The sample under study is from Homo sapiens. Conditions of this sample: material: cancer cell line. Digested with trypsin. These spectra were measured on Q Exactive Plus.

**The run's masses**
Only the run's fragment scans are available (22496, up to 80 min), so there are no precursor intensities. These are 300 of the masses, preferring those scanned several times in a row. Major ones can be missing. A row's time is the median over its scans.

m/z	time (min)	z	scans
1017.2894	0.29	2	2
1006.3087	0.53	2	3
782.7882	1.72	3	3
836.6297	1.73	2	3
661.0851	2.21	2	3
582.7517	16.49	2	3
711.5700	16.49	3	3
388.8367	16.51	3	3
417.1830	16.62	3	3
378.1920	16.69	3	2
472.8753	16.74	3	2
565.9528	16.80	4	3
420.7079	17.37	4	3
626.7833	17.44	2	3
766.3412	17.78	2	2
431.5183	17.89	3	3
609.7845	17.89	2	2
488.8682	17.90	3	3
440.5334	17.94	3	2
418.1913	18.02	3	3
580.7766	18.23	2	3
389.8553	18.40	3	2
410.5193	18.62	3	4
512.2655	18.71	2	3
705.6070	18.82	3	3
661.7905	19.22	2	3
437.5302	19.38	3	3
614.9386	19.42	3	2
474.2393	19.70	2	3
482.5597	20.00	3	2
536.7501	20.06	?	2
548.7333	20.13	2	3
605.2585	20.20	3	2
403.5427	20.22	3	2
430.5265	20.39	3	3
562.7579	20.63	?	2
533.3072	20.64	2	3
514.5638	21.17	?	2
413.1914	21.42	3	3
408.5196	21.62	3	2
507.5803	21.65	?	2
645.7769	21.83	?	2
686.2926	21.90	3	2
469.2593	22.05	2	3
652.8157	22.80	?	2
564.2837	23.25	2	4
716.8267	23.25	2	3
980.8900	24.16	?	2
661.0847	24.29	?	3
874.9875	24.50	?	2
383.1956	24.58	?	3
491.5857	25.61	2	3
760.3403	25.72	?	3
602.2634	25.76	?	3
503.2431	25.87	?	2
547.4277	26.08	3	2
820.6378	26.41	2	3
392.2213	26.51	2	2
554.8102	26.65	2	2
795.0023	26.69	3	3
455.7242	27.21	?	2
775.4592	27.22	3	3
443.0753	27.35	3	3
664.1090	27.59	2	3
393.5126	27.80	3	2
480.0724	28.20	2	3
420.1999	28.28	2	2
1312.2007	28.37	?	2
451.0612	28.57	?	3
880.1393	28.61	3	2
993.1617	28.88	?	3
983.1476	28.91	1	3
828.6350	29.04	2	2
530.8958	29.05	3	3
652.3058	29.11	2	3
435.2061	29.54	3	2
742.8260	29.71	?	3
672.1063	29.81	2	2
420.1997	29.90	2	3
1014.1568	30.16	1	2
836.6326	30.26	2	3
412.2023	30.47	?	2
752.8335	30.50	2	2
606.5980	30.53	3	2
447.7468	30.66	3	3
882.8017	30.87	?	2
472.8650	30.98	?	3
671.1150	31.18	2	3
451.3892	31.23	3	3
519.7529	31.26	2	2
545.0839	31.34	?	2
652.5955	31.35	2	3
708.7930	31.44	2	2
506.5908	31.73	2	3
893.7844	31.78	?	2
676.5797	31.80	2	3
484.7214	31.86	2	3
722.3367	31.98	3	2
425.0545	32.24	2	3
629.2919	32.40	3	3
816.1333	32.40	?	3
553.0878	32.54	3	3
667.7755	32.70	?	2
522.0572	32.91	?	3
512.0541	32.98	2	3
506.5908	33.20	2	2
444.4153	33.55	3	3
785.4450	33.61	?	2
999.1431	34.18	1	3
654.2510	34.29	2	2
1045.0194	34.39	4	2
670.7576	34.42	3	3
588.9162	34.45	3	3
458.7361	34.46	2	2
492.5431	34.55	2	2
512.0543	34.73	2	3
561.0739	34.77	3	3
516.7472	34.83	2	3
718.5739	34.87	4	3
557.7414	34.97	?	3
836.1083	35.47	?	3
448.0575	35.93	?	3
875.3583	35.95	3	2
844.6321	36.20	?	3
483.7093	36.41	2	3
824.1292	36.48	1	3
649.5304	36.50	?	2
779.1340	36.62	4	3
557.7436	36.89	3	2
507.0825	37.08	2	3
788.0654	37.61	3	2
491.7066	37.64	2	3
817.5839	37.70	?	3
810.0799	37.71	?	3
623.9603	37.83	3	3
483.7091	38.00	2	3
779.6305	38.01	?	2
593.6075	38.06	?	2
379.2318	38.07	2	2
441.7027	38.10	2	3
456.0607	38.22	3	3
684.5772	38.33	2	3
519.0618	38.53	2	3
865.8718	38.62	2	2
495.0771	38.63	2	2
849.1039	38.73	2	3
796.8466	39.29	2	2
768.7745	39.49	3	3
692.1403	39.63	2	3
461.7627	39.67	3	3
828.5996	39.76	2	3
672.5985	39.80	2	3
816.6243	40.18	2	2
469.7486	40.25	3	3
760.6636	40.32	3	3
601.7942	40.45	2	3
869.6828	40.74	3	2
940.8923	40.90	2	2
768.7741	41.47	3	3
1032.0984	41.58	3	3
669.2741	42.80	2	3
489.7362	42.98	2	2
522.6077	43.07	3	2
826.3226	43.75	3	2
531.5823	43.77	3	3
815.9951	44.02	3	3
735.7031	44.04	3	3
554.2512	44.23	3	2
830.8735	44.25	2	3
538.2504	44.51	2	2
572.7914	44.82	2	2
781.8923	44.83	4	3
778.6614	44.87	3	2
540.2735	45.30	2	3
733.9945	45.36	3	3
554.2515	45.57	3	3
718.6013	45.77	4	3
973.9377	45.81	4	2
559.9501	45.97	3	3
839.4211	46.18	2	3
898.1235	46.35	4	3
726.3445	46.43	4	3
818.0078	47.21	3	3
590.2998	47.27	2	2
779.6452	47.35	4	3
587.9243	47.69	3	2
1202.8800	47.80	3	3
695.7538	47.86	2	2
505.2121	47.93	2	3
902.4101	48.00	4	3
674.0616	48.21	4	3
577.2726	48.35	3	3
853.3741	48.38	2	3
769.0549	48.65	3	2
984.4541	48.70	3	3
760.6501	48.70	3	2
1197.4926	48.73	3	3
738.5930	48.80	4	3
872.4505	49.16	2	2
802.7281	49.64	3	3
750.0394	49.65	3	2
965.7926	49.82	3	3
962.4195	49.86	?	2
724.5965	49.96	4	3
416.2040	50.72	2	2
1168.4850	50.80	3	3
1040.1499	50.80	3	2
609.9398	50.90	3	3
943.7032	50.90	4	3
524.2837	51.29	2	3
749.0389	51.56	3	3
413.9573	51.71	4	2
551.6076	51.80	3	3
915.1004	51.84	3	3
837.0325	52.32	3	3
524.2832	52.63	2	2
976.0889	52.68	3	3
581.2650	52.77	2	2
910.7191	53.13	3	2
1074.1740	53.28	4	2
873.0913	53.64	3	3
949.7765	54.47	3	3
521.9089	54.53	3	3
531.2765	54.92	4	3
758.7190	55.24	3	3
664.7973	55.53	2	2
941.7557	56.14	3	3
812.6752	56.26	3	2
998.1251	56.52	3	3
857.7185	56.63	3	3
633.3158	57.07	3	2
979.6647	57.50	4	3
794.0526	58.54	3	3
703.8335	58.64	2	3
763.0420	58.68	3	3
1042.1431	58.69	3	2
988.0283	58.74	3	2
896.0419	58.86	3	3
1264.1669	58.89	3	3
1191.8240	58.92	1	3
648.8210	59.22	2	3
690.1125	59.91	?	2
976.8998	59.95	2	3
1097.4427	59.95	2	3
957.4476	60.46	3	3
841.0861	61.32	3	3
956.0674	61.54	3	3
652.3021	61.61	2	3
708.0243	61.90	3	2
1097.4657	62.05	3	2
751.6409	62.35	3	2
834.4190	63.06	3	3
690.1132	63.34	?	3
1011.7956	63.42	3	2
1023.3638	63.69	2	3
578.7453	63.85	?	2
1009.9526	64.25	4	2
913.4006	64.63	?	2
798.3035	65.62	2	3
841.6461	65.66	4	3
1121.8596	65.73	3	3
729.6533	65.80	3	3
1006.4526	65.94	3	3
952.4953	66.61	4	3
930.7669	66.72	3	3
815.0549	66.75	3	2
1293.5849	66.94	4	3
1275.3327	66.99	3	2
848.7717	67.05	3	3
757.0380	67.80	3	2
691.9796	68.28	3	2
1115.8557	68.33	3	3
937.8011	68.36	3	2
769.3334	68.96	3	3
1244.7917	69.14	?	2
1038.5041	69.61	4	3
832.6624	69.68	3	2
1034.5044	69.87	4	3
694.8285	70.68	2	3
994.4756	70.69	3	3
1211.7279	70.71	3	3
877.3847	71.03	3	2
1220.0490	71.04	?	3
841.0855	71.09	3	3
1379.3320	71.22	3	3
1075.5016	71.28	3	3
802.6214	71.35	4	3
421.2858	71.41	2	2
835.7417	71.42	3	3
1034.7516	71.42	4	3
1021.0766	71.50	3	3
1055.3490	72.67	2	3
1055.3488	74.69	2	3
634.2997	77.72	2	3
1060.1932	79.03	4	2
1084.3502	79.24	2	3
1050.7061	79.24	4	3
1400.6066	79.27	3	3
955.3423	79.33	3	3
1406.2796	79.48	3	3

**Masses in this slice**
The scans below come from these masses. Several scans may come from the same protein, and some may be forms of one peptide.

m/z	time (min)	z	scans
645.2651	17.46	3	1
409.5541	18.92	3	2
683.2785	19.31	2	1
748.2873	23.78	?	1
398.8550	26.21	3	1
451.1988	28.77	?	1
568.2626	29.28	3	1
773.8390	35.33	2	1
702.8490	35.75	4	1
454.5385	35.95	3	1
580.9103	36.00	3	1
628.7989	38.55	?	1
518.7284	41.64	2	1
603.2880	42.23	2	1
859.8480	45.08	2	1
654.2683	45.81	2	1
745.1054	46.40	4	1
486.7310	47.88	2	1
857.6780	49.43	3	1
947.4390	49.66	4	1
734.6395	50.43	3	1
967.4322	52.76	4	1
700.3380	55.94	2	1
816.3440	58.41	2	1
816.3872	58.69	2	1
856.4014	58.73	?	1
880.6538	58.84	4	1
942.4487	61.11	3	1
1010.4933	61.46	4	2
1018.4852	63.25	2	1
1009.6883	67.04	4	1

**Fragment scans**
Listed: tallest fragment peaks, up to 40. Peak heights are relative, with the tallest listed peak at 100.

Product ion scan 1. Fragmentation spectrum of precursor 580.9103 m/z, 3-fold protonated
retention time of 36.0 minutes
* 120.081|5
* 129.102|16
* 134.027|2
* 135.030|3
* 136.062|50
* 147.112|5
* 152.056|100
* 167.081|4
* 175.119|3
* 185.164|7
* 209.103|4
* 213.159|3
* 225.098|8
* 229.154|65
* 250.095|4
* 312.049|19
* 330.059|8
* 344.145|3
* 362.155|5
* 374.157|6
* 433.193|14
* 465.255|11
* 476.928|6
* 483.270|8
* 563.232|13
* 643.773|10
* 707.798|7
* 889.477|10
Possible peptides:
1) SHHAPMS[Phospho]PGSSGGGGQPL (prob. 60%)
2) SHHAPMSPGS[Phospho]SGGGGQPL (prob. 15%)
3) SHHAPMSPGSS[Phospho]GGGGQPL (prob. 15%)
Too few site-determining ions to place the modification firmly.
From: AT-rich interactive domain-containing protein 1A (ARID1A, O14497)
Assigned peaks (best match): 225.098 is b2; 229.154 is y2; 344.145 is b3-H2O; 362.155 is b3; 433.193 is b4; 643.773 is b15-H3PO4++; 707.798 is b16-H3PO4++

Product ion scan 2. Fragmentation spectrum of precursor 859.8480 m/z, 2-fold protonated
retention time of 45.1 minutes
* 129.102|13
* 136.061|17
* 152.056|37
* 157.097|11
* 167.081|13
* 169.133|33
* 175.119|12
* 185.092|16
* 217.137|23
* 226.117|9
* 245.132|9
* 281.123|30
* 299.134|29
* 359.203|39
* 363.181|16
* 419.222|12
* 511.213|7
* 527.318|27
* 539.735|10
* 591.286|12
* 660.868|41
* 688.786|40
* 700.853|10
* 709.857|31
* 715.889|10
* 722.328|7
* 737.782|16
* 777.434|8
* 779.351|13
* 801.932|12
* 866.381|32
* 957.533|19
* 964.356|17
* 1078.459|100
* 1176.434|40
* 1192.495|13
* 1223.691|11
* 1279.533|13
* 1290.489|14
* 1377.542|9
Possible peptides:
1) LMPSNPDSGMYS[Phospho]PSR (prob. 99%)
From: AT-rich interactive domain-containing protein 1A (ARID1A, O14497)
Assigned peaks: 157.097 is int. PS-CO; 167.081 is int. PS-H2O; 175.119 is y1; 185.092 is int. PS; 217.137 is a2; 245.132 is b2; 281.123 is int. PSN-H2O; 299.134 is int. PSN; 359.203 is y3; 511.213 is int. PSNPD; 539.735 is y10-H3PO4++; 591.286 is y5-H3PO4; 722.328 is y6-H3PO4; 737.782 is y13++; 779.351 is y7-H3PO4; 866.381 is y8-H3PO4; 964.356 is y8; 1078.459 is y10-H3PO4; 1176.434 is y10; 1192.495 is y11-H3PO4; 1279.533 is y12-H3PO4; 1290.489 is y11

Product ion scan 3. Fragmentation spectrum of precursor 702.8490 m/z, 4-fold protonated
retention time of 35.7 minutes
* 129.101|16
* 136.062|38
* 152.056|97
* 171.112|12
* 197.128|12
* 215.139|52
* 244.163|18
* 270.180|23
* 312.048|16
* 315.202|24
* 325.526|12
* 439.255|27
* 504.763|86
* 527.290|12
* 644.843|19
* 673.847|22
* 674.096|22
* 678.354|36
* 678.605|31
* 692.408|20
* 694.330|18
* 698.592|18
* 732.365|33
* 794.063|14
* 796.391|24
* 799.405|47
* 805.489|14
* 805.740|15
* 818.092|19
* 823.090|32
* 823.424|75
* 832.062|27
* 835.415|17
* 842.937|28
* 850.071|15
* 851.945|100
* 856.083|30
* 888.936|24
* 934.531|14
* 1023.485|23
Possible peptides:
1) ELPRPVLEGQQS[Phospho]ERTPNNRPDAPK (prob. 70%)
2) ELPRPVLEGQQSERT[Phospho]PNNRPDAPK (prob. 20%)
Too few site-determining ions to place the modification firmly.
From: U3 small nucleolar RNA-associated protein 14 homolog A (UTP14A, Q9BVJ6) (or a close relative)
Assigned peaks (best match): 129.101 is y1-H2O; 197.128 is int. PV; 215.139 is a2; 244.163 is y2; 315.202 is y3; 439.255 is int. PVLE; 504.763 is y9++; 678.354 is parent-H3PO4++++; 678.605 is parent-H3PO4++++ iso1; 692.408 is b6; 698.592 is parent-NH3++++; 732.365 is y13-H3PO4++; 796.391 is y14-H3PO4++; 805.489 is b7; 832.062 is b21+++; 851.945 is b15-H3PO4++; 856.083 is y22+++; 888.936 is y16-H3PO4++; 934.531 is b8

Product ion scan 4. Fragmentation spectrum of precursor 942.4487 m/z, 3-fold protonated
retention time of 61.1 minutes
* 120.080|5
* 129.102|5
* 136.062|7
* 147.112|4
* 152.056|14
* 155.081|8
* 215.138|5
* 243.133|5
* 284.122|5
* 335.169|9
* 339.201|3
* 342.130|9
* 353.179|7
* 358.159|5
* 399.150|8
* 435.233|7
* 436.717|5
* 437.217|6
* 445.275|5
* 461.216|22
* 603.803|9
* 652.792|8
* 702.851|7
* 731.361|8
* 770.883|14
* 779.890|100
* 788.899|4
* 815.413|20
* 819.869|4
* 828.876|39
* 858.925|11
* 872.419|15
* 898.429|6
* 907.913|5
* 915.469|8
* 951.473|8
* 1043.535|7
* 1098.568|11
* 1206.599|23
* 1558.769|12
Possible peptides:
1) GPEDSWLLLSAPGPTPASPRPAS[Phospho]PC[Carbamidomethyl]GK (prob. 90%)
2) GPEDSWLLLSAPGPTPAS[Phospho]PRPASPC[Carbamidomethyl]GK (prob. 5%)
Too few site-determining ions to place the modification firmly.
From: Nuclear factor of activated T-cells, cytoplasmic 4 (NFATC4, Q14934)
Assigned peaks (best match): 129.102 is y1-H2O; 147.112 is y1; 155.081 is b2; 284.122 is b3; 342.130 is int. PED; 353.179 is int. PGPT; 399.150 is b4; 461.216 is y4; 603.803 is y12-H3PO4++; 652.792 is y12++; 702.851 is y14-H3PO4++; 731.361 is y15-H3PO4++; 779.890 is y16-H3PO4++; 815.413 is y17-H3PO4++; 819.869 is y16-H2O++; 828.876 is y16++; 858.925 is y18-H3PO4++; 898.429 is b8; 907.913 is y18++; 915.469 is y19-H3PO4++; 951.473 is y9-H3PO4; 1206.599 is y12-H3PO4; 1558.769 is y16-H3PO4

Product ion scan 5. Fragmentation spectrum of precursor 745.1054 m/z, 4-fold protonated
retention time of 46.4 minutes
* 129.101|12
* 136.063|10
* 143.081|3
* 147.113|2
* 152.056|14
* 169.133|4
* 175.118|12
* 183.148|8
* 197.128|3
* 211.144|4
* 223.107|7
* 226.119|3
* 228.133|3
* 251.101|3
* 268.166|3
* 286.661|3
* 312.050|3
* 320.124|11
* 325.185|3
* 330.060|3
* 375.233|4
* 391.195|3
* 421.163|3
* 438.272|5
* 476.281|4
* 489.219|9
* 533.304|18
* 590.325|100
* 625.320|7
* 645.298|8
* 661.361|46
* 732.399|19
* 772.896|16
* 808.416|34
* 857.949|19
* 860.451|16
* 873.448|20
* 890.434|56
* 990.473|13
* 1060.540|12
Possible peptides:
1) SKSYNT[Phospho]PLLNPVQEHEAEGAAAGGTSIR (prob. 45%)
2) S[Phospho]KSYNTPLLNPVQEHEAEGAAAGGTSIR (prob. 30%)
3) SKS[Phospho]YNTPLLNPVQEHEAEGAAAGGTSIR (prob. 15%)
Too few site-determining ions to place the modification firmly.
From: Proline-rich protein 5 (PRR5, P85299)
Assigned peaks (best match): 143.081 is b3-H2O++; 169.133 is int. PV-CO; 175.118 is y1; 183.148 is int. PL-CO; 197.128 is int. PV; 211.144 is int. PL; 223.107 is int. SY-CO; 228.133 is int. LN; 251.101 is int. SY; 286.661 is y6-H2O++; 325.185 is int. LNP; 375.233 is y3; 421.163 is b7-NH3++; 438.272 is int. PLLN; 476.281 is y4; 533.304 is y5; 590.325 is y6; 661.361 is y7; 732.399 is y8; 860.451 is y10; 873.448 is b8-H3PO4; 890.434 is y18++; 1060.540 is y12

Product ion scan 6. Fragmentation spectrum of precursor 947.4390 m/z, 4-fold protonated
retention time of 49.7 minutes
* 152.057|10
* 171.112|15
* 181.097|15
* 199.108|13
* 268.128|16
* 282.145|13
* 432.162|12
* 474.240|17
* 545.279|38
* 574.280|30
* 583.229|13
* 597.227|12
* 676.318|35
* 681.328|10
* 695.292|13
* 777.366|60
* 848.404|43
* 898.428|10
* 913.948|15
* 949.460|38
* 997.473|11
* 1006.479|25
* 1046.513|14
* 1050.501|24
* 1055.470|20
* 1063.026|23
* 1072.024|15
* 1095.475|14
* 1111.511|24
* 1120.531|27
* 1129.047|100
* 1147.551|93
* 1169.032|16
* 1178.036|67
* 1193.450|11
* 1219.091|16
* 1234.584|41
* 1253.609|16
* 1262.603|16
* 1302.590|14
Possible peptides:
1) [Gln->pyro-Glu]-QHS[Phospho]NPGHAGPFPVVSVHNTTINPTSPTTATMANANR (prob. 90%)
From: E3 ubiquitin-protein ligase TRIM33 (TRIM33, Q9UPN9)
Assigned peaks: 171.112 is int. PT-CO; 181.097 is int. PT-H2O; 199.108 is int. PT; 432.162 is b4-H3PO4; 474.240 is y4; 545.279 is y5; 574.280 is y11++; 597.227 is b11++; 676.318 is y6; 695.292 is b13++; 777.366 is y7; 848.404 is y8; 949.460 is y9; 1050.501 is y10; 1055.470 is b20-H2O++; 1072.024 is b21-H3PO4++; 1095.475 is b11-H3PO4; 1129.047 is b22-H3PO4++; 1147.551 is y11; 1169.032 is b22-H2O++; 1178.036 is b22++; 1193.450 is b11; 1234.584 is y12

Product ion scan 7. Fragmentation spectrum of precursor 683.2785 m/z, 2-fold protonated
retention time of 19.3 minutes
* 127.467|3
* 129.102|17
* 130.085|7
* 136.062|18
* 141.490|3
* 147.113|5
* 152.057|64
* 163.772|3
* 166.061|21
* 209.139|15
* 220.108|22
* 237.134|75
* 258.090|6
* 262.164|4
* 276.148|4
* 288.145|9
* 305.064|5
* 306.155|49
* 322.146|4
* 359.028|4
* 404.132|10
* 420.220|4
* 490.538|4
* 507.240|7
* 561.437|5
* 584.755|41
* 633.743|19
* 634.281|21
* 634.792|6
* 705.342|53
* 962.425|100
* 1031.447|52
Possible peptides:
1) VHS[Phospho]PC[Carbamidomethyl]PTSGSEK (prob. 99%)
From: RNA-binding region-containing protein 3 (RNPC3, Q96LT9)
Assigned peaks: 129.102 is y1-H2O; 130.085 is y1-NH3; 147.113 is y1; 209.139 is a2; 237.134 is b2; 258.090 is int. PC[Carbamidomethyl]; 305.064 is int. HS[Phospho]; 306.155 is b3-H3PO4; 404.132 is b3; 507.240 is y5; 584.755 is y11-H3PO4++; 633.743 is y11++; 705.342 is y7; 962.425 is y9; 1031.447 is y10-H3PO4

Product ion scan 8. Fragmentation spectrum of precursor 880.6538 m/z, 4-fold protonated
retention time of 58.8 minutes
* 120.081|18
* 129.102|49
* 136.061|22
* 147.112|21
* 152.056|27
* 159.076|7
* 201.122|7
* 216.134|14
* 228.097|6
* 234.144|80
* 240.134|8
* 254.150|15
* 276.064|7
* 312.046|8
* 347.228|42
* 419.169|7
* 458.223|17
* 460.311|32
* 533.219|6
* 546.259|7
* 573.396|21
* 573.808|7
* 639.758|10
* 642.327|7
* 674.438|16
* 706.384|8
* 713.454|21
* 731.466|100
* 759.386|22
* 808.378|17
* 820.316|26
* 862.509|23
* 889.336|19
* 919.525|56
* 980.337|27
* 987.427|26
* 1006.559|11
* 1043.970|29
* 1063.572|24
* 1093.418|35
Possible peptides:
1) KEAESC[Carbamidomethyl]DC[Carbamidomethyl]LQGFQLTHS[Phospho]LGGGTGSGMGTLLISK (prob. 40%)
2) KEAESC[Carbamidomethyl]DC[Carbamidomethyl]LQGFQLT[Phospho]HSLGGGTGSGMGTLLISK (prob. 35%)
3) KEAESC[Carbamidomethyl]DC[Carbamidomethyl]LQGFQLTHS[Phospho]LGGGTGSGMGTLLLSK (prob. 20%)
From: Tubulin beta chain (TUBB, P07437) (or a close relative)
Assigned peaks (best match): 120.081 is Imm-F; 129.102 is y1-H2O; 147.112 is y1; 159.076 is int. GT; 201.122 is int. IS; 216.134 is y2-H2O; 234.144 is y2; 240.134 is b2-H2O; 276.064 is int. C[Carbamidomethyl]D; 347.228 is y3; 458.223 is b4; 460.311 is y4; 573.396 is y5; 573.808 is y12-H2O++; 639.758 is b11++; 674.438 is y6; 713.454 is y7-H2O; 731.466 is y7; 808.378 is y17++; 820.316 is b7; 862.509 is y8; 919.525 is y9; 980.337 is b8; 987.427 is b17-H3PO4++; 1006.559 is y10; 1043.970 is b18-H3PO4++; 1063.572 is y11; 1093.418 is b9

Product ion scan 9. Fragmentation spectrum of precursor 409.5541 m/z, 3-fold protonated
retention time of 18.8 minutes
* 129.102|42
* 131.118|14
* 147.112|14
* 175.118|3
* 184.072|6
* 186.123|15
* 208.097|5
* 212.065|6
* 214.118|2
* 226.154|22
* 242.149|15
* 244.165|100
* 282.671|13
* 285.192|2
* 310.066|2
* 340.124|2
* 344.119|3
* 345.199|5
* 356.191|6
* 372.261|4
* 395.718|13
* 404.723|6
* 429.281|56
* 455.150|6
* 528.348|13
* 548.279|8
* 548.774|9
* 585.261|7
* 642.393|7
Possible peptides:
1) IQNNDNVGKPK (prob. 99%)
From: Serine/arginine-rich splicing factor 4 (SRSF4, Q08170)
Assigned peaks: 129.102 is y1-H2O; 147.112 is y1; 186.123 is int. GK; 214.118 is int. NV; 226.154 is y2-H2O; 242.149 is b2; 244.165 is y2; 285.192 is int. VGK; 344.119 is int. NND; 356.191 is b3; 372.261 is y3; 429.281 is y4; 528.348 is y5; 548.279 is y10-H2O++; 548.774 is y10-NH3++; 585.261 is b5; 642.393 is y6

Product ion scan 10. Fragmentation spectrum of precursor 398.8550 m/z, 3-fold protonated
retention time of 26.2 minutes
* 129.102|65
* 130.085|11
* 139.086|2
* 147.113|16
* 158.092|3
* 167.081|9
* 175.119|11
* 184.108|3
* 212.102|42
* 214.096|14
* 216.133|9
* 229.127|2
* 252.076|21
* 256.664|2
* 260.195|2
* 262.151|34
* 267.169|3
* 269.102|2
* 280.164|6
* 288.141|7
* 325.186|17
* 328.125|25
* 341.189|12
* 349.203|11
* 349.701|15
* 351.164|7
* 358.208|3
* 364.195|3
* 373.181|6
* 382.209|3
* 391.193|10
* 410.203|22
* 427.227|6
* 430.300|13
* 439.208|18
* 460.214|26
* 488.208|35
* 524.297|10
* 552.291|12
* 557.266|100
Possible peptides:
1) SKPNLPS[Phospho]ESR (prob. 99%)
From: Serine/arginine-rich splicing factor 4 (SRSF4, Q08170)
Assigned peaks: 158.092 is y1-NH3; 175.119 is y1; 184.108 is int. PN-CO; 212.102 is int. PN; 216.133 is b2; 262.151 is y2; 325.186 is int. PNL; 328.125 is y5++; 373.181 is y3-H2O; 391.193 is y3; 410.203 is b4-NH3; 427.227 is b4; 460.214 is y4-H3PO4; 557.266 is y5-H3PO4

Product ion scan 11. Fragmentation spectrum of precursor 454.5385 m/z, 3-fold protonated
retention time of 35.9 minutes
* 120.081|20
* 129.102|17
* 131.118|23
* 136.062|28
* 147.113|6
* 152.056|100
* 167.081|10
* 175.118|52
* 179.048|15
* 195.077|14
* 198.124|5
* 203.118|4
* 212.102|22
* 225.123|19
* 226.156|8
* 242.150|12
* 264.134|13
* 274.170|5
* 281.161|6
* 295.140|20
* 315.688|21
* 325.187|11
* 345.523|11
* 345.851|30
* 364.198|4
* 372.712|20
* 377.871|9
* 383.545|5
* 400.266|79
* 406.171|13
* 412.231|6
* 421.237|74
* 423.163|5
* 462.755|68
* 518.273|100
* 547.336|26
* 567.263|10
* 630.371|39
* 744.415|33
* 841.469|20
Possible peptides:
1) LQT[Phospho]PNT[Phospho]FPKR (prob. 99%)
From: Nucleolar and coiled-body phosphoprotein 1 (NOLC1, Q14978)
Assigned peaks: 120.081 is Imm-F; 175.118 is y1; 212.102 is int. PN; 225.123 is b2-NH3; 226.156 is int. PK; 242.150 is b2; 274.170 is y4++; 315.688 is y5-H3PO4++; 325.187 is b3-H3PO4; 372.712 is y6-H3PO4++; 400.266 is y3; 421.237 is y7-H3PO4++; 423.163 is b3; 547.336 is y4; 630.371 is y5-H3PO4; 744.415 is y6-H3PO4; 841.469 is y7-H3PO4

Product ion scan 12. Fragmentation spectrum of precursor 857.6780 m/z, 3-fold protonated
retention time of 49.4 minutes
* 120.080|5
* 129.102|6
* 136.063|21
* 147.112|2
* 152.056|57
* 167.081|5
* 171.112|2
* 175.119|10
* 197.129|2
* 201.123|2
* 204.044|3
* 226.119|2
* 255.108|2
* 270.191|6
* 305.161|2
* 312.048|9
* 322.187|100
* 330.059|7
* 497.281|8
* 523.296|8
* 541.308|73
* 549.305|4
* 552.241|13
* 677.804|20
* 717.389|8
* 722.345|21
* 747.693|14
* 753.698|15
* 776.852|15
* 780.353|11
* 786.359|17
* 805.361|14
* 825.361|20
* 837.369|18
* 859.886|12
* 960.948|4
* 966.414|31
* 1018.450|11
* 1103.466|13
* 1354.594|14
Possible peptides: unknown

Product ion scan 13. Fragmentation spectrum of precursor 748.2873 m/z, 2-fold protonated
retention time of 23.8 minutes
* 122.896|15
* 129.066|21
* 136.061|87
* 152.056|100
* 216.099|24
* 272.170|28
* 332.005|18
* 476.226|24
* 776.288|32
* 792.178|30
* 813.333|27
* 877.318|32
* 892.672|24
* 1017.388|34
Possible peptides:
1) GASQAGM[Oxidation]TGY[Phospho]GM[Oxidation]PR (prob. 60%)
2) GASQAGM[Oxidation]T[Phospho]GYGM[Oxidation]PR (prob. 25%)
Too few site-determining ions to place the modification firmly.
From: Transgelin-2 (TAGLN2, P37802) (or a close relative)
Assigned peaks (best match): 129.066 is b2; 216.099 is b3; 272.170 is y2; 476.226 is y4; 776.288 is y6; 877.318 is y7; 1017.388 is y9-CH4SO

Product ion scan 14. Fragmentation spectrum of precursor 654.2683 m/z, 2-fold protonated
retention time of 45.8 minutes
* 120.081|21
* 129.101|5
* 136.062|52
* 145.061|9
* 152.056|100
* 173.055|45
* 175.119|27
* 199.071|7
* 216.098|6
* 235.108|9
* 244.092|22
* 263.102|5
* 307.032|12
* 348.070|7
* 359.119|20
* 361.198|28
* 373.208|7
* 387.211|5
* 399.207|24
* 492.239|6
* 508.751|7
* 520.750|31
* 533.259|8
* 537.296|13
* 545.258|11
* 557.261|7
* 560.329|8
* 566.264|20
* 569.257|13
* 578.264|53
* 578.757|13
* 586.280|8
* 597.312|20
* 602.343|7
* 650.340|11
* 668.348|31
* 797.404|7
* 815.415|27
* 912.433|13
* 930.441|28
Possible peptides: no confident match

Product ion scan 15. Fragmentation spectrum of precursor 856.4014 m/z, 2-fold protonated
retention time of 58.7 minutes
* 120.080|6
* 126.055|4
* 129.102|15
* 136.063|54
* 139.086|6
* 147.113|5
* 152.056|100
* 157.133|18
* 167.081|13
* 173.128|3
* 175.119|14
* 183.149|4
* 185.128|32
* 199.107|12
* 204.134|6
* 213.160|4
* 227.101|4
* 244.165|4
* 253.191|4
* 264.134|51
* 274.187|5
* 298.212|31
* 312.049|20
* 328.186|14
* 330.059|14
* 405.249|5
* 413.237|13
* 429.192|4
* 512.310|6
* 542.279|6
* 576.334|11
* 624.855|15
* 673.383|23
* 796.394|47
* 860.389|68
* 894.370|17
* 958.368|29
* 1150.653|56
Possible peptides:
1) AILVDLEPGTM[Oxidation]DS[Phospho]VR (prob. 70%)
2) AILVDLEPGT[Phospho]M[Oxidation]DSVR (prob. 20%)
Too few site-determining ions to place the modification firmly.
From: Tubulin beta chain (TUBB, P07437) (or a close relative)
Assigned peaks (best match): 157.133 is a2; 175.119 is y1; 185.128 is b2; 274.187 is y2; 298.212 is b3; 328.186 is int. LVD; 512.310 is b5; 860.389 is y8-H3PO4; 894.370 is y8-CH4SO; 958.368 is y8

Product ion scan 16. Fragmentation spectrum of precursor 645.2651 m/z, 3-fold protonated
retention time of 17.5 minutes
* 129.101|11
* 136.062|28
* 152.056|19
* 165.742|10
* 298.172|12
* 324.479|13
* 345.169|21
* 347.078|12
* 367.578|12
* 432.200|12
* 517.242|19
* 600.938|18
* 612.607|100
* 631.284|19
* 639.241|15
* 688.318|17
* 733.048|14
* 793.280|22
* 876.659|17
Possible peptides:
1) MGRPTHS[Phospho]GGGGGGGGGGGGGGGGR (prob. 40%)
2) MGRPT[Phospho]HSGGGGGGGGGGGGGGGGR (prob. 20%)
Too few site-determining ions to place the modification firmly.
From: Transformer-2 protein homolog alpha (TRA2A, Q13595), if the peptide is right
Assigned peaks (best match): 345.169 is b3; 432.200 is b9-H3PO4++; 517.242 is y7; 612.607 is parent-H3PO4+++; 631.284 is y9; 688.318 is y10

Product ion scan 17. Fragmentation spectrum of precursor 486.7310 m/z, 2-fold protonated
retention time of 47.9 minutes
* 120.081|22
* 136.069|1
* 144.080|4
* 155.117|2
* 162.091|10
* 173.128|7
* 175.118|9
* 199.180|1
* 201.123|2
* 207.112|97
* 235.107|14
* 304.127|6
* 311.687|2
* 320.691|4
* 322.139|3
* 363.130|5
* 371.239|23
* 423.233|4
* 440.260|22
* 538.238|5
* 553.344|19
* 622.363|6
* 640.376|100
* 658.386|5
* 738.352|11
Possible peptides:
1) SFSIS[Phospho]PVR (prob. 99%)
From: Protein SON (SON, P18583)
Assigned peaks: 120.081 is Imm-F; 173.128 is int. SI-CO; 175.118 is y1; 201.123 is int. SI; 207.112 is a2; 235.107 is b2; 304.127 is b3-H2O; 320.691 is y6-H3PO4++; 322.139 is b3; 371.239 is y3; 440.260 is y4-H3PO4; 538.238 is y4; 553.344 is y5-H3PO4; 640.376 is y6-H3PO4; 738.352 is y6

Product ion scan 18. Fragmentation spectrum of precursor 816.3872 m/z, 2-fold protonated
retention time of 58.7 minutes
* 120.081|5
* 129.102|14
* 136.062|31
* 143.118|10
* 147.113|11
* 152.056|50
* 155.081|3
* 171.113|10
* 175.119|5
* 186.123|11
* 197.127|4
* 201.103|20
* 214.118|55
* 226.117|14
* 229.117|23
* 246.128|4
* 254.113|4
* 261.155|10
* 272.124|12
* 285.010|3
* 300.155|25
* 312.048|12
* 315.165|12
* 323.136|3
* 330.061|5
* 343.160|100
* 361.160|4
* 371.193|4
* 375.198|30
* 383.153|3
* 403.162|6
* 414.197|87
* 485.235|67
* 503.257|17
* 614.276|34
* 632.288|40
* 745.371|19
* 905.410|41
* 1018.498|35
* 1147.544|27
Possible peptides:
1) [Carbamyl]-AVEAAELC[Carbamidomethyl]LEQNNK (prob. 90%)
From: Uroporphyrinogen-III synthase (Mgu, P10746)
Assigned peaks: 129.102 is y1-H2O; 147.113 is y1; 186.123 is a2; 214.118 is b2; 229.117 is int. VE; 254.113 is int. EAA-H2O; 261.155 is y2; 272.124 is int. EAA; 300.155 is int. VEA; 315.165 is a3; 343.160 is b3; 371.193 is int. LEQ; 375.198 is y3; 403.162 is int. ELC[Carbamidomethyl]; 414.197 is b4; 485.235 is b5; 503.257 is y4; 614.276 is b6; 905.410 is y7; 1018.498 is y8; 1147.544 is y9

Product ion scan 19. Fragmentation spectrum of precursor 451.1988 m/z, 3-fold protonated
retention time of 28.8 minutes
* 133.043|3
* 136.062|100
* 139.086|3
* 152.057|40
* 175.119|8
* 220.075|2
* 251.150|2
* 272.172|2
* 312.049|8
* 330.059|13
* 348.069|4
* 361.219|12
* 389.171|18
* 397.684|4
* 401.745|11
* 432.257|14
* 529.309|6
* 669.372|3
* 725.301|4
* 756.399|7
Possible peptides:
1) C[Carbamidomethyl]SLHSAS[Phospho]PASVR (prob. 90%)
2) C[Carbamidomethyl]SLHS[Phospho]ASPASVR (prob. 10%)
Too few site-determining ions to place the modification firmly.
From: NHS-like protein 3 (NHSL3, Q9P206)
Assigned peaks (best match): 133.043 is a1; 175.119 is y1; 220.075 is a2; 361.219 is y3; 432.257 is y4; 529.309 is y5; 669.372 is y7-H3PO4; 725.301 is b7-H3PO4; 756.399 is y8-H3PO4

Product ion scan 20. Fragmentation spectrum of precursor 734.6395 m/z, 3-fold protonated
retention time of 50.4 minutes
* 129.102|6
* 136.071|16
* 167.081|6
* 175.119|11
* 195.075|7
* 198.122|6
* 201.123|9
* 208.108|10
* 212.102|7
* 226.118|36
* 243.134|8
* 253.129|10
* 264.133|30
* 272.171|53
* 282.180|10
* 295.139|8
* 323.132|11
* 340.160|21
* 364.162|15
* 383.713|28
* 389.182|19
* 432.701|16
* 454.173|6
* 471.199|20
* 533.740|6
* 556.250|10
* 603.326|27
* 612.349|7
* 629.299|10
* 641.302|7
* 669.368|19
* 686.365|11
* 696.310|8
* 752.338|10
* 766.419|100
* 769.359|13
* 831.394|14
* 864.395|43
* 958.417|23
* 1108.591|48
Possible peptides:
1) NPQMPQYSS[Phospho]PQPGSALS[Phospho]PR (prob. 70%)
2) NPQMPQYS[Phospho]SPQPGSALS[Phospho]PR (prob. 20%)
Too few site-determining ions to place the modification firmly.
From: AT-rich interactive domain-containing protein 1A (ARID1A, O14497)
Assigned peaks (best match): 175.119 is y1; 195.075 is b2-NH3; 198.122 is int. PQ-CO; 212.102 is b2; 226.118 is int. PQ; 272.171 is y2; 323.132 is b3-NH3; 340.160 is b3; 383.713 is y8-H3PO4++; 389.182 is int. PQY; 432.701 is y8++; 454.173 is b4-NH3; 471.199 is b4; 612.349 is y6-H3PO4; 669.368 is y7-H3PO4; 696.310 is b6; 766.419 is y8-H3PO4; 864.395 is y8

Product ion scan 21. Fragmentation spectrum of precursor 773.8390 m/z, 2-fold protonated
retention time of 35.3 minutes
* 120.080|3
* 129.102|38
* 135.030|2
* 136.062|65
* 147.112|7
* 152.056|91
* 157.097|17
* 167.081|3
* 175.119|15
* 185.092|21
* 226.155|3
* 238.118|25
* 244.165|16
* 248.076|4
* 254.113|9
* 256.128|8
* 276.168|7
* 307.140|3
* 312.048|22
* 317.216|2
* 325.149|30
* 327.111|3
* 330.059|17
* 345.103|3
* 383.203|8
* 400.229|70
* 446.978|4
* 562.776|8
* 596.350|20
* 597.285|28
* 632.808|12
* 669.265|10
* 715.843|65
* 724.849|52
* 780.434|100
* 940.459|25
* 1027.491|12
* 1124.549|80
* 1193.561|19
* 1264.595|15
Possible peptides:
1) SPAS[Phospho]PSC[Carbamidomethyl]PSPVPQR (prob. 99%)
From: TANK-binding kinase 1-binding protein 1 (TBKBP1, A7MCY6)
Assigned peaks: 157.097 is a2; 167.081 is b2-H2O; 175.119 is y1; 185.092 is b2; 238.118 is b3-H2O; 256.128 is b3; 325.149 is b4-H3PO4; 383.203 is y3-NH3; 400.229 is y3; 562.776 is y10++; 596.350 is y5; 597.285 is y11-H3PO4++; 632.808 is y12-H3PO4++; 669.265 is b7-H3PO4; 724.849 is parent-H3PO4++; 780.434 is y7; 940.459 is y8; 1027.491 is y9; 1124.549 is y10; 1193.561 is y11-H3PO4; 1264.595 is y12-H3PO4

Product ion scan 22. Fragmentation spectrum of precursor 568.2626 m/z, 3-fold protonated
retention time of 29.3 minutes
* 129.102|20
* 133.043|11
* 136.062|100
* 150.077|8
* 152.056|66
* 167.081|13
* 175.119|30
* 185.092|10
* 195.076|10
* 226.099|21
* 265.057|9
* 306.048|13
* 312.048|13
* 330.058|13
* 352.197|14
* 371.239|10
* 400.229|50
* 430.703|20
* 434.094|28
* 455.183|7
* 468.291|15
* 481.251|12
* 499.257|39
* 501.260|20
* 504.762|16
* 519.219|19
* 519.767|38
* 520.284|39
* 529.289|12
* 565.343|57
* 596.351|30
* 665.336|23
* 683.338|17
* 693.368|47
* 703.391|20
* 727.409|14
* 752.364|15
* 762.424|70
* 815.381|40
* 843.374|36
Compared with scan 21, the neutral mass is about 156.10 Da heavier. Shared peaks include scan 21's y1, y3 and y5.
Possible peptides:
1) RSPASPSC[Carbamidomethyl]PS[Phospho]PVPQR (prob. 90%)
From: TANK-binding kinase 1-binding protein 1 (TBKBP1, A7MCY6)
Assigned peaks: 133.043 is Imm-C(cam); 175.119 is y1; 400.229 is y3; 430.703 is y7++; 481.251 is b5-H2O; 499.257 is b5; 596.351 is y5; 665.336 is b7-H2O; 683.338 is b7; 762.424 is y7-H3PO4; 815.381 is a8; 843.374 is b8

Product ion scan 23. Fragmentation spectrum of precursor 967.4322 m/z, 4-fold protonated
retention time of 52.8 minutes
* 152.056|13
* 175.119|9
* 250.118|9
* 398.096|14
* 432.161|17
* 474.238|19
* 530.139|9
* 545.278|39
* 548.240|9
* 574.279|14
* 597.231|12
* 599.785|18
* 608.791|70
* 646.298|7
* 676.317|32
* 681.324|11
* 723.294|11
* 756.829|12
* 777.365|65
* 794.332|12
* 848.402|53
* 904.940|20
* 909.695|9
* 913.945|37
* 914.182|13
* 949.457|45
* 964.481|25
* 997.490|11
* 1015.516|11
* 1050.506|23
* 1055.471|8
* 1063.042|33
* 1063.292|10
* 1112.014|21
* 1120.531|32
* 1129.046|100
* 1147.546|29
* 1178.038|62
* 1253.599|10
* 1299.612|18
Compared with scan 6, this peptide measures about 79.97 Da heavier. The peaks in common include that scan's y5, y6, y7, y8, y9, y10, y11 and y11++.
Possible peptides:
1) [Gln->pyro-Glu]-QHS[Phospho]NPGHAGPFPVVSVHNTTINPTS[Phospho]PTTATMANANR (prob. 85%)
From: E3 ubiquitin-protein ligase TRIM33 (TRIM33, Q9UPN9)
Assigned peaks: 175.119 is y1; 432.161 is b4-H3PO4; 474.238 is y4; 530.139 is b4; 545.278 is y5; 548.240 is b11-H3PO4++; 574.279 is y11++; 597.231 is b11++; 608.791 is y12-H3PO4++; 646.298 is b13-H3PO4++; 676.317 is y6; 723.294 is b7-H3PO4; 756.829 is y14++; 777.365 is y7; 794.332 is b8-H3PO4; 848.402 is y8; 949.457 is y9; 1050.506 is y10; 1055.471 is b20-H2O++; 1112.014 is b21-H2O++; 1129.046 is b22-H3PO4++; 1147.546 is y11; 1178.038 is b22++

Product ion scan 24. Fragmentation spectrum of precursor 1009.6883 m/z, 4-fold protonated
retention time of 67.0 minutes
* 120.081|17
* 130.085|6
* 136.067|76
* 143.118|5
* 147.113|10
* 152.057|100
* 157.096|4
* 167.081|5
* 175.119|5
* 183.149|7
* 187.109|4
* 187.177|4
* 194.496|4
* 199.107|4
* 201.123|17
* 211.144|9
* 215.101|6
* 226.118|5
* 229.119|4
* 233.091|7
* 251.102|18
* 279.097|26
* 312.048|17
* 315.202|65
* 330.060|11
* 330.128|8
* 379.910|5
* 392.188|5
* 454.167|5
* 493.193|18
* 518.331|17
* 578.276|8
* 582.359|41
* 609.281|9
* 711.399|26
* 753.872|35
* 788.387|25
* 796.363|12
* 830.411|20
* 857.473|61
Possible peptides:
1) YDVDLSLTTQDTEHDMVISTS[Phospho]PSGGS[Phospho]EADIEGPLPAK (prob. 10%)
2) YDVDLSLTTQDTEHDMVISTS[Phospho]PS[Phospho]GGSEADIEGPLPAK (prob. 10%)
3) YDVDLS[Phospho]LTTQDTEHDMVISTSPSGGS[Phospho]EADIEGPLPAK (prob. 5%)
Too few site-determining ions to place the modification firmly.
From: Protein SON (SON, P18583), if the peptide is right
Assigned peaks (best match): 130.085 is y1-NH3; 147.113 is y1; 201.123 is y2-NH3; 251.102 is a2; 279.097 is b2; 315.202 is y3; 330.128 is int. DVD; 493.193 is b4; 582.359 is y6; 711.399 is y7; 753.872 is y16-H3PO4++; 788.387 is b7-H2O

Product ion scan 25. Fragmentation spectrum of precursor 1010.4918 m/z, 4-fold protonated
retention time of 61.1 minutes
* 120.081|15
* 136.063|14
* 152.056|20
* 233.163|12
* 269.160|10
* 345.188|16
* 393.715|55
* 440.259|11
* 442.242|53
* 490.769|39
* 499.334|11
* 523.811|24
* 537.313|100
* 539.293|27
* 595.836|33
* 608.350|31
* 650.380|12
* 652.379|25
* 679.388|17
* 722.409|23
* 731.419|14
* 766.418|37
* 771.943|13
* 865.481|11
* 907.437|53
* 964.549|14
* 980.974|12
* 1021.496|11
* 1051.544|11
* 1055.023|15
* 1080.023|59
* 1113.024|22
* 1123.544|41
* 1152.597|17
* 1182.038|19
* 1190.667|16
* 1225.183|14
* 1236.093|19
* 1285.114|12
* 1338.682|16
Possible peptides:
1) GSPPRPPPPPPLLGTVSS[Phospho]PSSS[Phospho]PTHLWTGEVSAAPPPAR (prob. 30%)
2) GSPPRPPPPPPLLGT[Phospho]VSSPSSS[Phospho]PTHLWTGEVSAAPPPAR (prob. 15%)
3) GSPPRPPPPPPLLGTVSS[Phospho]PSS[Phospho]SPTHLWTGEVSAAPPPAR (prob. 5%)
4) GSPPRPPPPPPLLGTVSS[Phospho]PS[Phospho]SSPTHLWTGEVSAAPPPAR (prob. 5%)
Too few site-determining ions to place the modification firmly.
From: Protein FAM117B (FAM117B, Q6P1L5), if the peptide is right
Assigned peaks (best match): 269.160 is y5++; 345.188 is b7++; 393.715 is b8++; 440.259 is y4; 442.242 is b9++; 490.769 is b10++; 537.313 is y5; 539.293 is b11++; 595.836 is b12++; 608.350 is y6; 652.379 is b13++; 679.388 is y7; 722.409 is b15-H2O++; 731.419 is b15++; 766.418 is y8; 771.943 is b16-H2O++; 865.481 is y9; 1051.544 is y11; 1113.024 is y21++; 1152.597 is y12; 1190.667 is b12; 1338.682 is y13

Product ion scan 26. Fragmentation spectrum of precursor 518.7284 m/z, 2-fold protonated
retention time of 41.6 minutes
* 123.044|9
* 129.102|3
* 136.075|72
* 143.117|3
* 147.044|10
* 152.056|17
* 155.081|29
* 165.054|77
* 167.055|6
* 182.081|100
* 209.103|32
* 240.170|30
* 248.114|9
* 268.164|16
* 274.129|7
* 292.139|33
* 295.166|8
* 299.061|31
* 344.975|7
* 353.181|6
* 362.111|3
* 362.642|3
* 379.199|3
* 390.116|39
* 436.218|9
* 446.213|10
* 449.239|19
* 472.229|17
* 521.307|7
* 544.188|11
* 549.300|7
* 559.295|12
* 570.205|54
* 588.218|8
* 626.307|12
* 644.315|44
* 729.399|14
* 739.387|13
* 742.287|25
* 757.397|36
Possible peptides:
1) AHT[Phospho]PTPGIY (prob. 99%)
From: Transformer-2 protein homolog alpha (TRA2A, Q13595)
Assigned peaks: 136.075 is Imm-Y; 155.081 is int. PG; 182.081 is y1; 209.103 is b2; 268.164 is int. PGI; 292.139 is b3-H3PO4; 295.166 is y2; 353.181 is int. PTPG; 362.642 is b7-H2O++; 379.199 is b8-H3PO4++; 390.116 is b3; 449.239 is y4; 570.205 is b5-H2O; 588.218 is b5; 644.315 is b7-H3PO4; 742.287 is b7; 757.397 is b8-H3PO4

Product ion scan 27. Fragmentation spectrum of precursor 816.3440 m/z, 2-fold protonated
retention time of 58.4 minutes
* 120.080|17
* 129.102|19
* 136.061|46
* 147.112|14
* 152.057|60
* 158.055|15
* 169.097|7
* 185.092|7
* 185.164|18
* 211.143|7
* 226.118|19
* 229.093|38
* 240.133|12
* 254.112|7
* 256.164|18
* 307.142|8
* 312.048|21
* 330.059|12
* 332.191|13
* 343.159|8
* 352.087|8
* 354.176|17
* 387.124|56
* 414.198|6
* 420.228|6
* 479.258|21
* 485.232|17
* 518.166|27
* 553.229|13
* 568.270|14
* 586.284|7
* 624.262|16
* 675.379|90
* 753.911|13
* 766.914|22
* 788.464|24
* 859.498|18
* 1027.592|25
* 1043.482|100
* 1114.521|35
Possible peptides:
1) [Carbamyl]-DNNMAPYYEALC[Carbamidomethyl]K (prob. 80%)
From: 26S proteasome non-ATPase regulatory subunit 6 (PSMD6, Q15008), if the peptide is right
Assigned peaks: 129.102 is y1-H2O; 147.112 is y1; 307.142 is y2; 387.124 is b3; 420.228 is y3; 518.166 is b4; 553.229 is int. PYYE; 624.262 is int. PYYEA; 1043.482 is y8; 1114.521 is y9

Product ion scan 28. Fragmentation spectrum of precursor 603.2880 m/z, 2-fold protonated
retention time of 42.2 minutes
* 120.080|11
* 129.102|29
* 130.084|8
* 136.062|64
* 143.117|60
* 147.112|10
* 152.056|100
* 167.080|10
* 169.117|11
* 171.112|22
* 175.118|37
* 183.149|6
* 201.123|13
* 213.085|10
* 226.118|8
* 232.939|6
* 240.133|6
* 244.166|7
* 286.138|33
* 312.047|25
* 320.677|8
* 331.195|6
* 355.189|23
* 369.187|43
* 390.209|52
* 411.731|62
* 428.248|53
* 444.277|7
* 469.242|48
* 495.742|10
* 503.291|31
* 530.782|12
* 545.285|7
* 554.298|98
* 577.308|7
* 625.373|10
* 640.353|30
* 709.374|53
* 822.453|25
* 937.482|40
Possible peptides:
1) GLDIS[Phospho]HISQR (prob. 99%)
From: Nuclear pore complex protein Nup93 (NUP93, Q8N1F7)
Assigned peaks: 143.117 is a2; 171.112 is b2; 175.118 is y1; 201.123 is int. IS; 286.138 is b3; 320.677 is y5++; 355.189 is y6-H3PO4++; 390.209 is y3; 411.731 is y7-H3PO4++; 469.242 is y8-H3PO4++; 503.291 is y4; 554.298 is parent-H3PO4++; 640.353 is y5; 709.374 is y6-H3PO4; 822.453 is y7-H3PO4; 937.482 is y8-H3PO4

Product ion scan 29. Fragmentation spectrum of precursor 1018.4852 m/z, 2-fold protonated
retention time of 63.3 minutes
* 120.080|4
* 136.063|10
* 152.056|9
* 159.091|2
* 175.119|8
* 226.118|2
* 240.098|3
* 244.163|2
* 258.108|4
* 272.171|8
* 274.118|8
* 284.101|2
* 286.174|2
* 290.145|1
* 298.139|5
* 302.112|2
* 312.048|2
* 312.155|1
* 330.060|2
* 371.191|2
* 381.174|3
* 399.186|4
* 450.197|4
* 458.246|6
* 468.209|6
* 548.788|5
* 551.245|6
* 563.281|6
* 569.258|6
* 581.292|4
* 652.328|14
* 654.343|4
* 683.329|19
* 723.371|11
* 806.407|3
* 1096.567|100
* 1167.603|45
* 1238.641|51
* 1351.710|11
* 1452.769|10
Possible peptides:
1) TSS[Phospho]LDTLAAPYLAGHWPR (prob. 45%)
2) T[Phospho]SSLDTLAAPYLAGHWPR (prob. 30%)
3) TS[Phospho]SLDTLAAPYLAGHWPR (prob. 25%)
Too few site-determining ions to place the modification firmly.
From: Protein FAM117B (FAM117B, Q6P1L5)
Assigned peaks (best match): 159.091 is Imm-W; 175.119 is y1; 258.108 is b3-H3PO4; 272.171 is y2; 286.174 is int. TLA; 371.191 is b4-H3PO4; 458.246 is y3; 548.788 is y9++; 652.328 is y5; 723.371 is y6; 1096.567 is y9; 1167.603 is y10; 1238.641 is y11; 1452.769 is y13

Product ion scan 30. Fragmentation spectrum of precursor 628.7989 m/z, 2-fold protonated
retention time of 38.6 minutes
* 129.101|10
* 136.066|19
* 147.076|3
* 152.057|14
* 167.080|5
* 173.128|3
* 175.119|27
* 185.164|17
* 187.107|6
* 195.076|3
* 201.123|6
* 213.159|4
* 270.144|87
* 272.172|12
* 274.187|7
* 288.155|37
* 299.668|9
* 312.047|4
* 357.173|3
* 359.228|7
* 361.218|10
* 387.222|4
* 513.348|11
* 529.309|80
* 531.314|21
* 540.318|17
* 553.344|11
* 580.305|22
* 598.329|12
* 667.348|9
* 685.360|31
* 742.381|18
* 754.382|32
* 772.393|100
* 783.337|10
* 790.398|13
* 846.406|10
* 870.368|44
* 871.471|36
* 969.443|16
Possible peptides:
1) SSLVSSS[Phospho]PASVR (prob. 98%)
From: Lebercilin (LCA5, Q86VQ0)
Assigned peaks: 147.076 is a2; 173.128 is int. SL-CO; 175.119 is y1; 185.164 is int. LV-CO; 187.107 is int. VS; 201.123 is int. SL; 213.159 is int. LV; 270.144 is b3-H2O; 274.187 is y2; 288.155 is b3; 299.668 is y6-H3PO4++; 359.228 is a4; 361.218 is y3; 387.222 is b4; 529.309 is y5; 598.329 is y6-H3PO4; 685.360 is y7-H3PO4; 772.393 is y8-H3PO4; 783.337 is y7; 870.368 is y8; 969.443 is y9

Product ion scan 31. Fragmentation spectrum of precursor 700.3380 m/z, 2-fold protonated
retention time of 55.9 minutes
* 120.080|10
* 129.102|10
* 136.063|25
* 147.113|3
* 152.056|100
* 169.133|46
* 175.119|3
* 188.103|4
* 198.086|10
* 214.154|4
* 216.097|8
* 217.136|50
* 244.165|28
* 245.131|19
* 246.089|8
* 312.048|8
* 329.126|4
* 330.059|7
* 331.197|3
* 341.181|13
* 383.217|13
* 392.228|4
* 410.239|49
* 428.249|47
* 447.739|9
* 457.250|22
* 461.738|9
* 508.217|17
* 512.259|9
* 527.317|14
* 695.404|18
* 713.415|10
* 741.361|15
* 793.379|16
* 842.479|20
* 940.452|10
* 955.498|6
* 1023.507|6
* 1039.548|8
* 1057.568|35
Possible peptides:
1) IMNTFS[Phospho]VVPSPK (prob. 98%)
From: Tubulin beta chain (TUBB, P07437) (or a close relative)
Assigned peaks: 120.080 is Imm-F; 129.102 is y1-H2O; 147.113 is y1; 188.103 is int. NT-CO; 198.086 is int. NT-H2O; 216.097 is int. NT; 217.136 is a2; 244.165 is y2; 245.131 is b2; 246.089 is int. MN; 331.197 is y3; 410.239 is y4-H2O; 428.249 is y4; 527.317 is y5; 695.404 is y7-H3PO4; 793.379 is y7; 842.479 is y8-H3PO4; 940.452 is y8; 1057.568 is y10-H3PO4

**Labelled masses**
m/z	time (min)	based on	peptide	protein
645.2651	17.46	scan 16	MGRPTHS[Phospho]GGGGGGGGGGGGGGGGR (only a guess)	TRA2A, if the peptide is right
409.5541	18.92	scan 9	IQNNDNVGKPK	SRSF4
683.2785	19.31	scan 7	VHS[Phospho]PC[Carbamidomethyl]PTSGSEK	RNPC3
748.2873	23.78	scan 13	GASQAGM[Oxidation]TGY[Phospho]GM[Oxidation]PR (site uncertain)	TAGLN2 (or a close relative)
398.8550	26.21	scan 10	SKPNLPS[Phospho]ESR	SRSF4
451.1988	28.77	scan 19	C[Carbamidomethyl]SLHSAS[Phospho]PASVR (site uncertain)	NHSL3
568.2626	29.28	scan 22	RSPASPSC[Carbamidomethyl]PS[Phospho]PVPQR	TBKBP1
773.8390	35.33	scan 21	SPAS[Phospho]PSC[Carbamidomethyl]PSPVPQR	TBKBP1
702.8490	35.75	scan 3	ELPRPVLEGQQS[Phospho]ERTPNNRPDAPK (site uncertain)	UTP14A (or a close relative)
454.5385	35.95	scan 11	LQT[Phospho]PNT[Phospho]FPKR	NOLC1
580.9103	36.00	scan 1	SHHAPMS[Phospho]PGSSGGGGQPL (site uncertain)	ARID1A
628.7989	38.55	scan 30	SSLVSSS[Phospho]PASVR	LCA5
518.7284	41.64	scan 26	AHT[Phospho]PTPGIY	TRA2A
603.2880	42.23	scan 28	GLDIS[Phospho]HISQR	NUP93
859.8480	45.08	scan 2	LMPSNPDSGMYS[Phospho]PSR	ARID1A
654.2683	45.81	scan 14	unknown	-
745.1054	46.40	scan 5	SKSYNT[Phospho]PLLNPVQEHEAEGAAAGGTSIR (site uncertain)	PRR5
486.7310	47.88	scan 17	SFSIS[Phospho]PVR	SON
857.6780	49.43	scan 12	unknown	-
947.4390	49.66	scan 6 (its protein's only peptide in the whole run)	[Gln->pyro-Glu]-QHS[Phospho]NPGHAGPFPVVSVHNTTINPTSPTTATMANANR	TRIM33 (rests on one peptide)
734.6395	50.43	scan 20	NPQMPQYSS[Phospho]PQPGSALS[Phospho]PR (site uncertain)	ARID1A
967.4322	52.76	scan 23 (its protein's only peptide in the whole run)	[Gln->pyro-Glu]-QHS[Phospho]NPGHAGPFPVVSVHNTTINPTS[Phospho]PTTATMANANR	TRIM33 (rests on one peptide)
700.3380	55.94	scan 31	IMNTFS[Phospho]VVPSPK	TUBB (or a close relative)
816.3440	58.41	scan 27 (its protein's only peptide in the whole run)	[Carbamyl]-DNNMAPYYEALC[Carbamidomethyl]K (uncertain)	PSMD6, if the peptide is right (rests on one peptide)
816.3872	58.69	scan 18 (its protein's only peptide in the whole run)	[Carbamyl]-AVEAAELC[Carbamidomethyl]LEQNNK	Mgu (rests on one peptide)
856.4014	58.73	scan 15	AILVDLEPGTM[Oxidation]DS[Phospho]VR (site uncertain)	TUBB (or a close relative)
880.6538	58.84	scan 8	KEAESC[Carbamidomethyl]DC[Carbamidomethyl]LQGFQLTHS[Phospho]LGGGTGSGMGTLLISK (site uncertain)	TUBB (or a close relative)
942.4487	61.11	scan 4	GPEDSWLLLSAPGPTPASPRPAS[Phospho]PC[Carbamidomethyl]GK (site uncertain)	NFATC4
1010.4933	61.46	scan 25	GSPPRPPPPPPLLGTVSS[Phospho]PSSS[Phospho]PTHLWTGEVSAAPPPAR (only a guess)	FAM117B, if the peptide is right
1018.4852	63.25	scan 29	TSS[Phospho]LDTLAAPYLAGHWPR (site uncertain)	FAM117B
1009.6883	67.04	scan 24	YDVDLSLTTQDTEHDMVISTS[Phospho]PSGGS[Phospho]EADIEGPLPAK (only a guess)	SON, if the peptide is right

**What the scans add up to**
- Scans 1, 2 and 20: 3 peptides of AT-rich interactive domain-containing protein 1A (ARID1A, O14497). These scans cover residues 357-374, 756-774 and 1309-1323 of its 2285 residues.
- Scans 8, 15 and 31: 3 peptides of Tubulin beta chain (TUBB, P07437). These scans cover residues 63-77, 122-154 and 163-174 of its 444 residues. Each could also come from a close relative.
- Scans 9 and 10: 2 peptides of Serine/arginine-rich splicing factor 4 (SRSF4, Q08170). These scans cover residues 277-287 and 450-459 of its 494 residues.
- Scans 21 and 22: 2 peptides of TANK-binding kinase 1-binding protein 1 (TBKBP1, A7MCY6). These scans cover residues 384-398 of its 615 residues.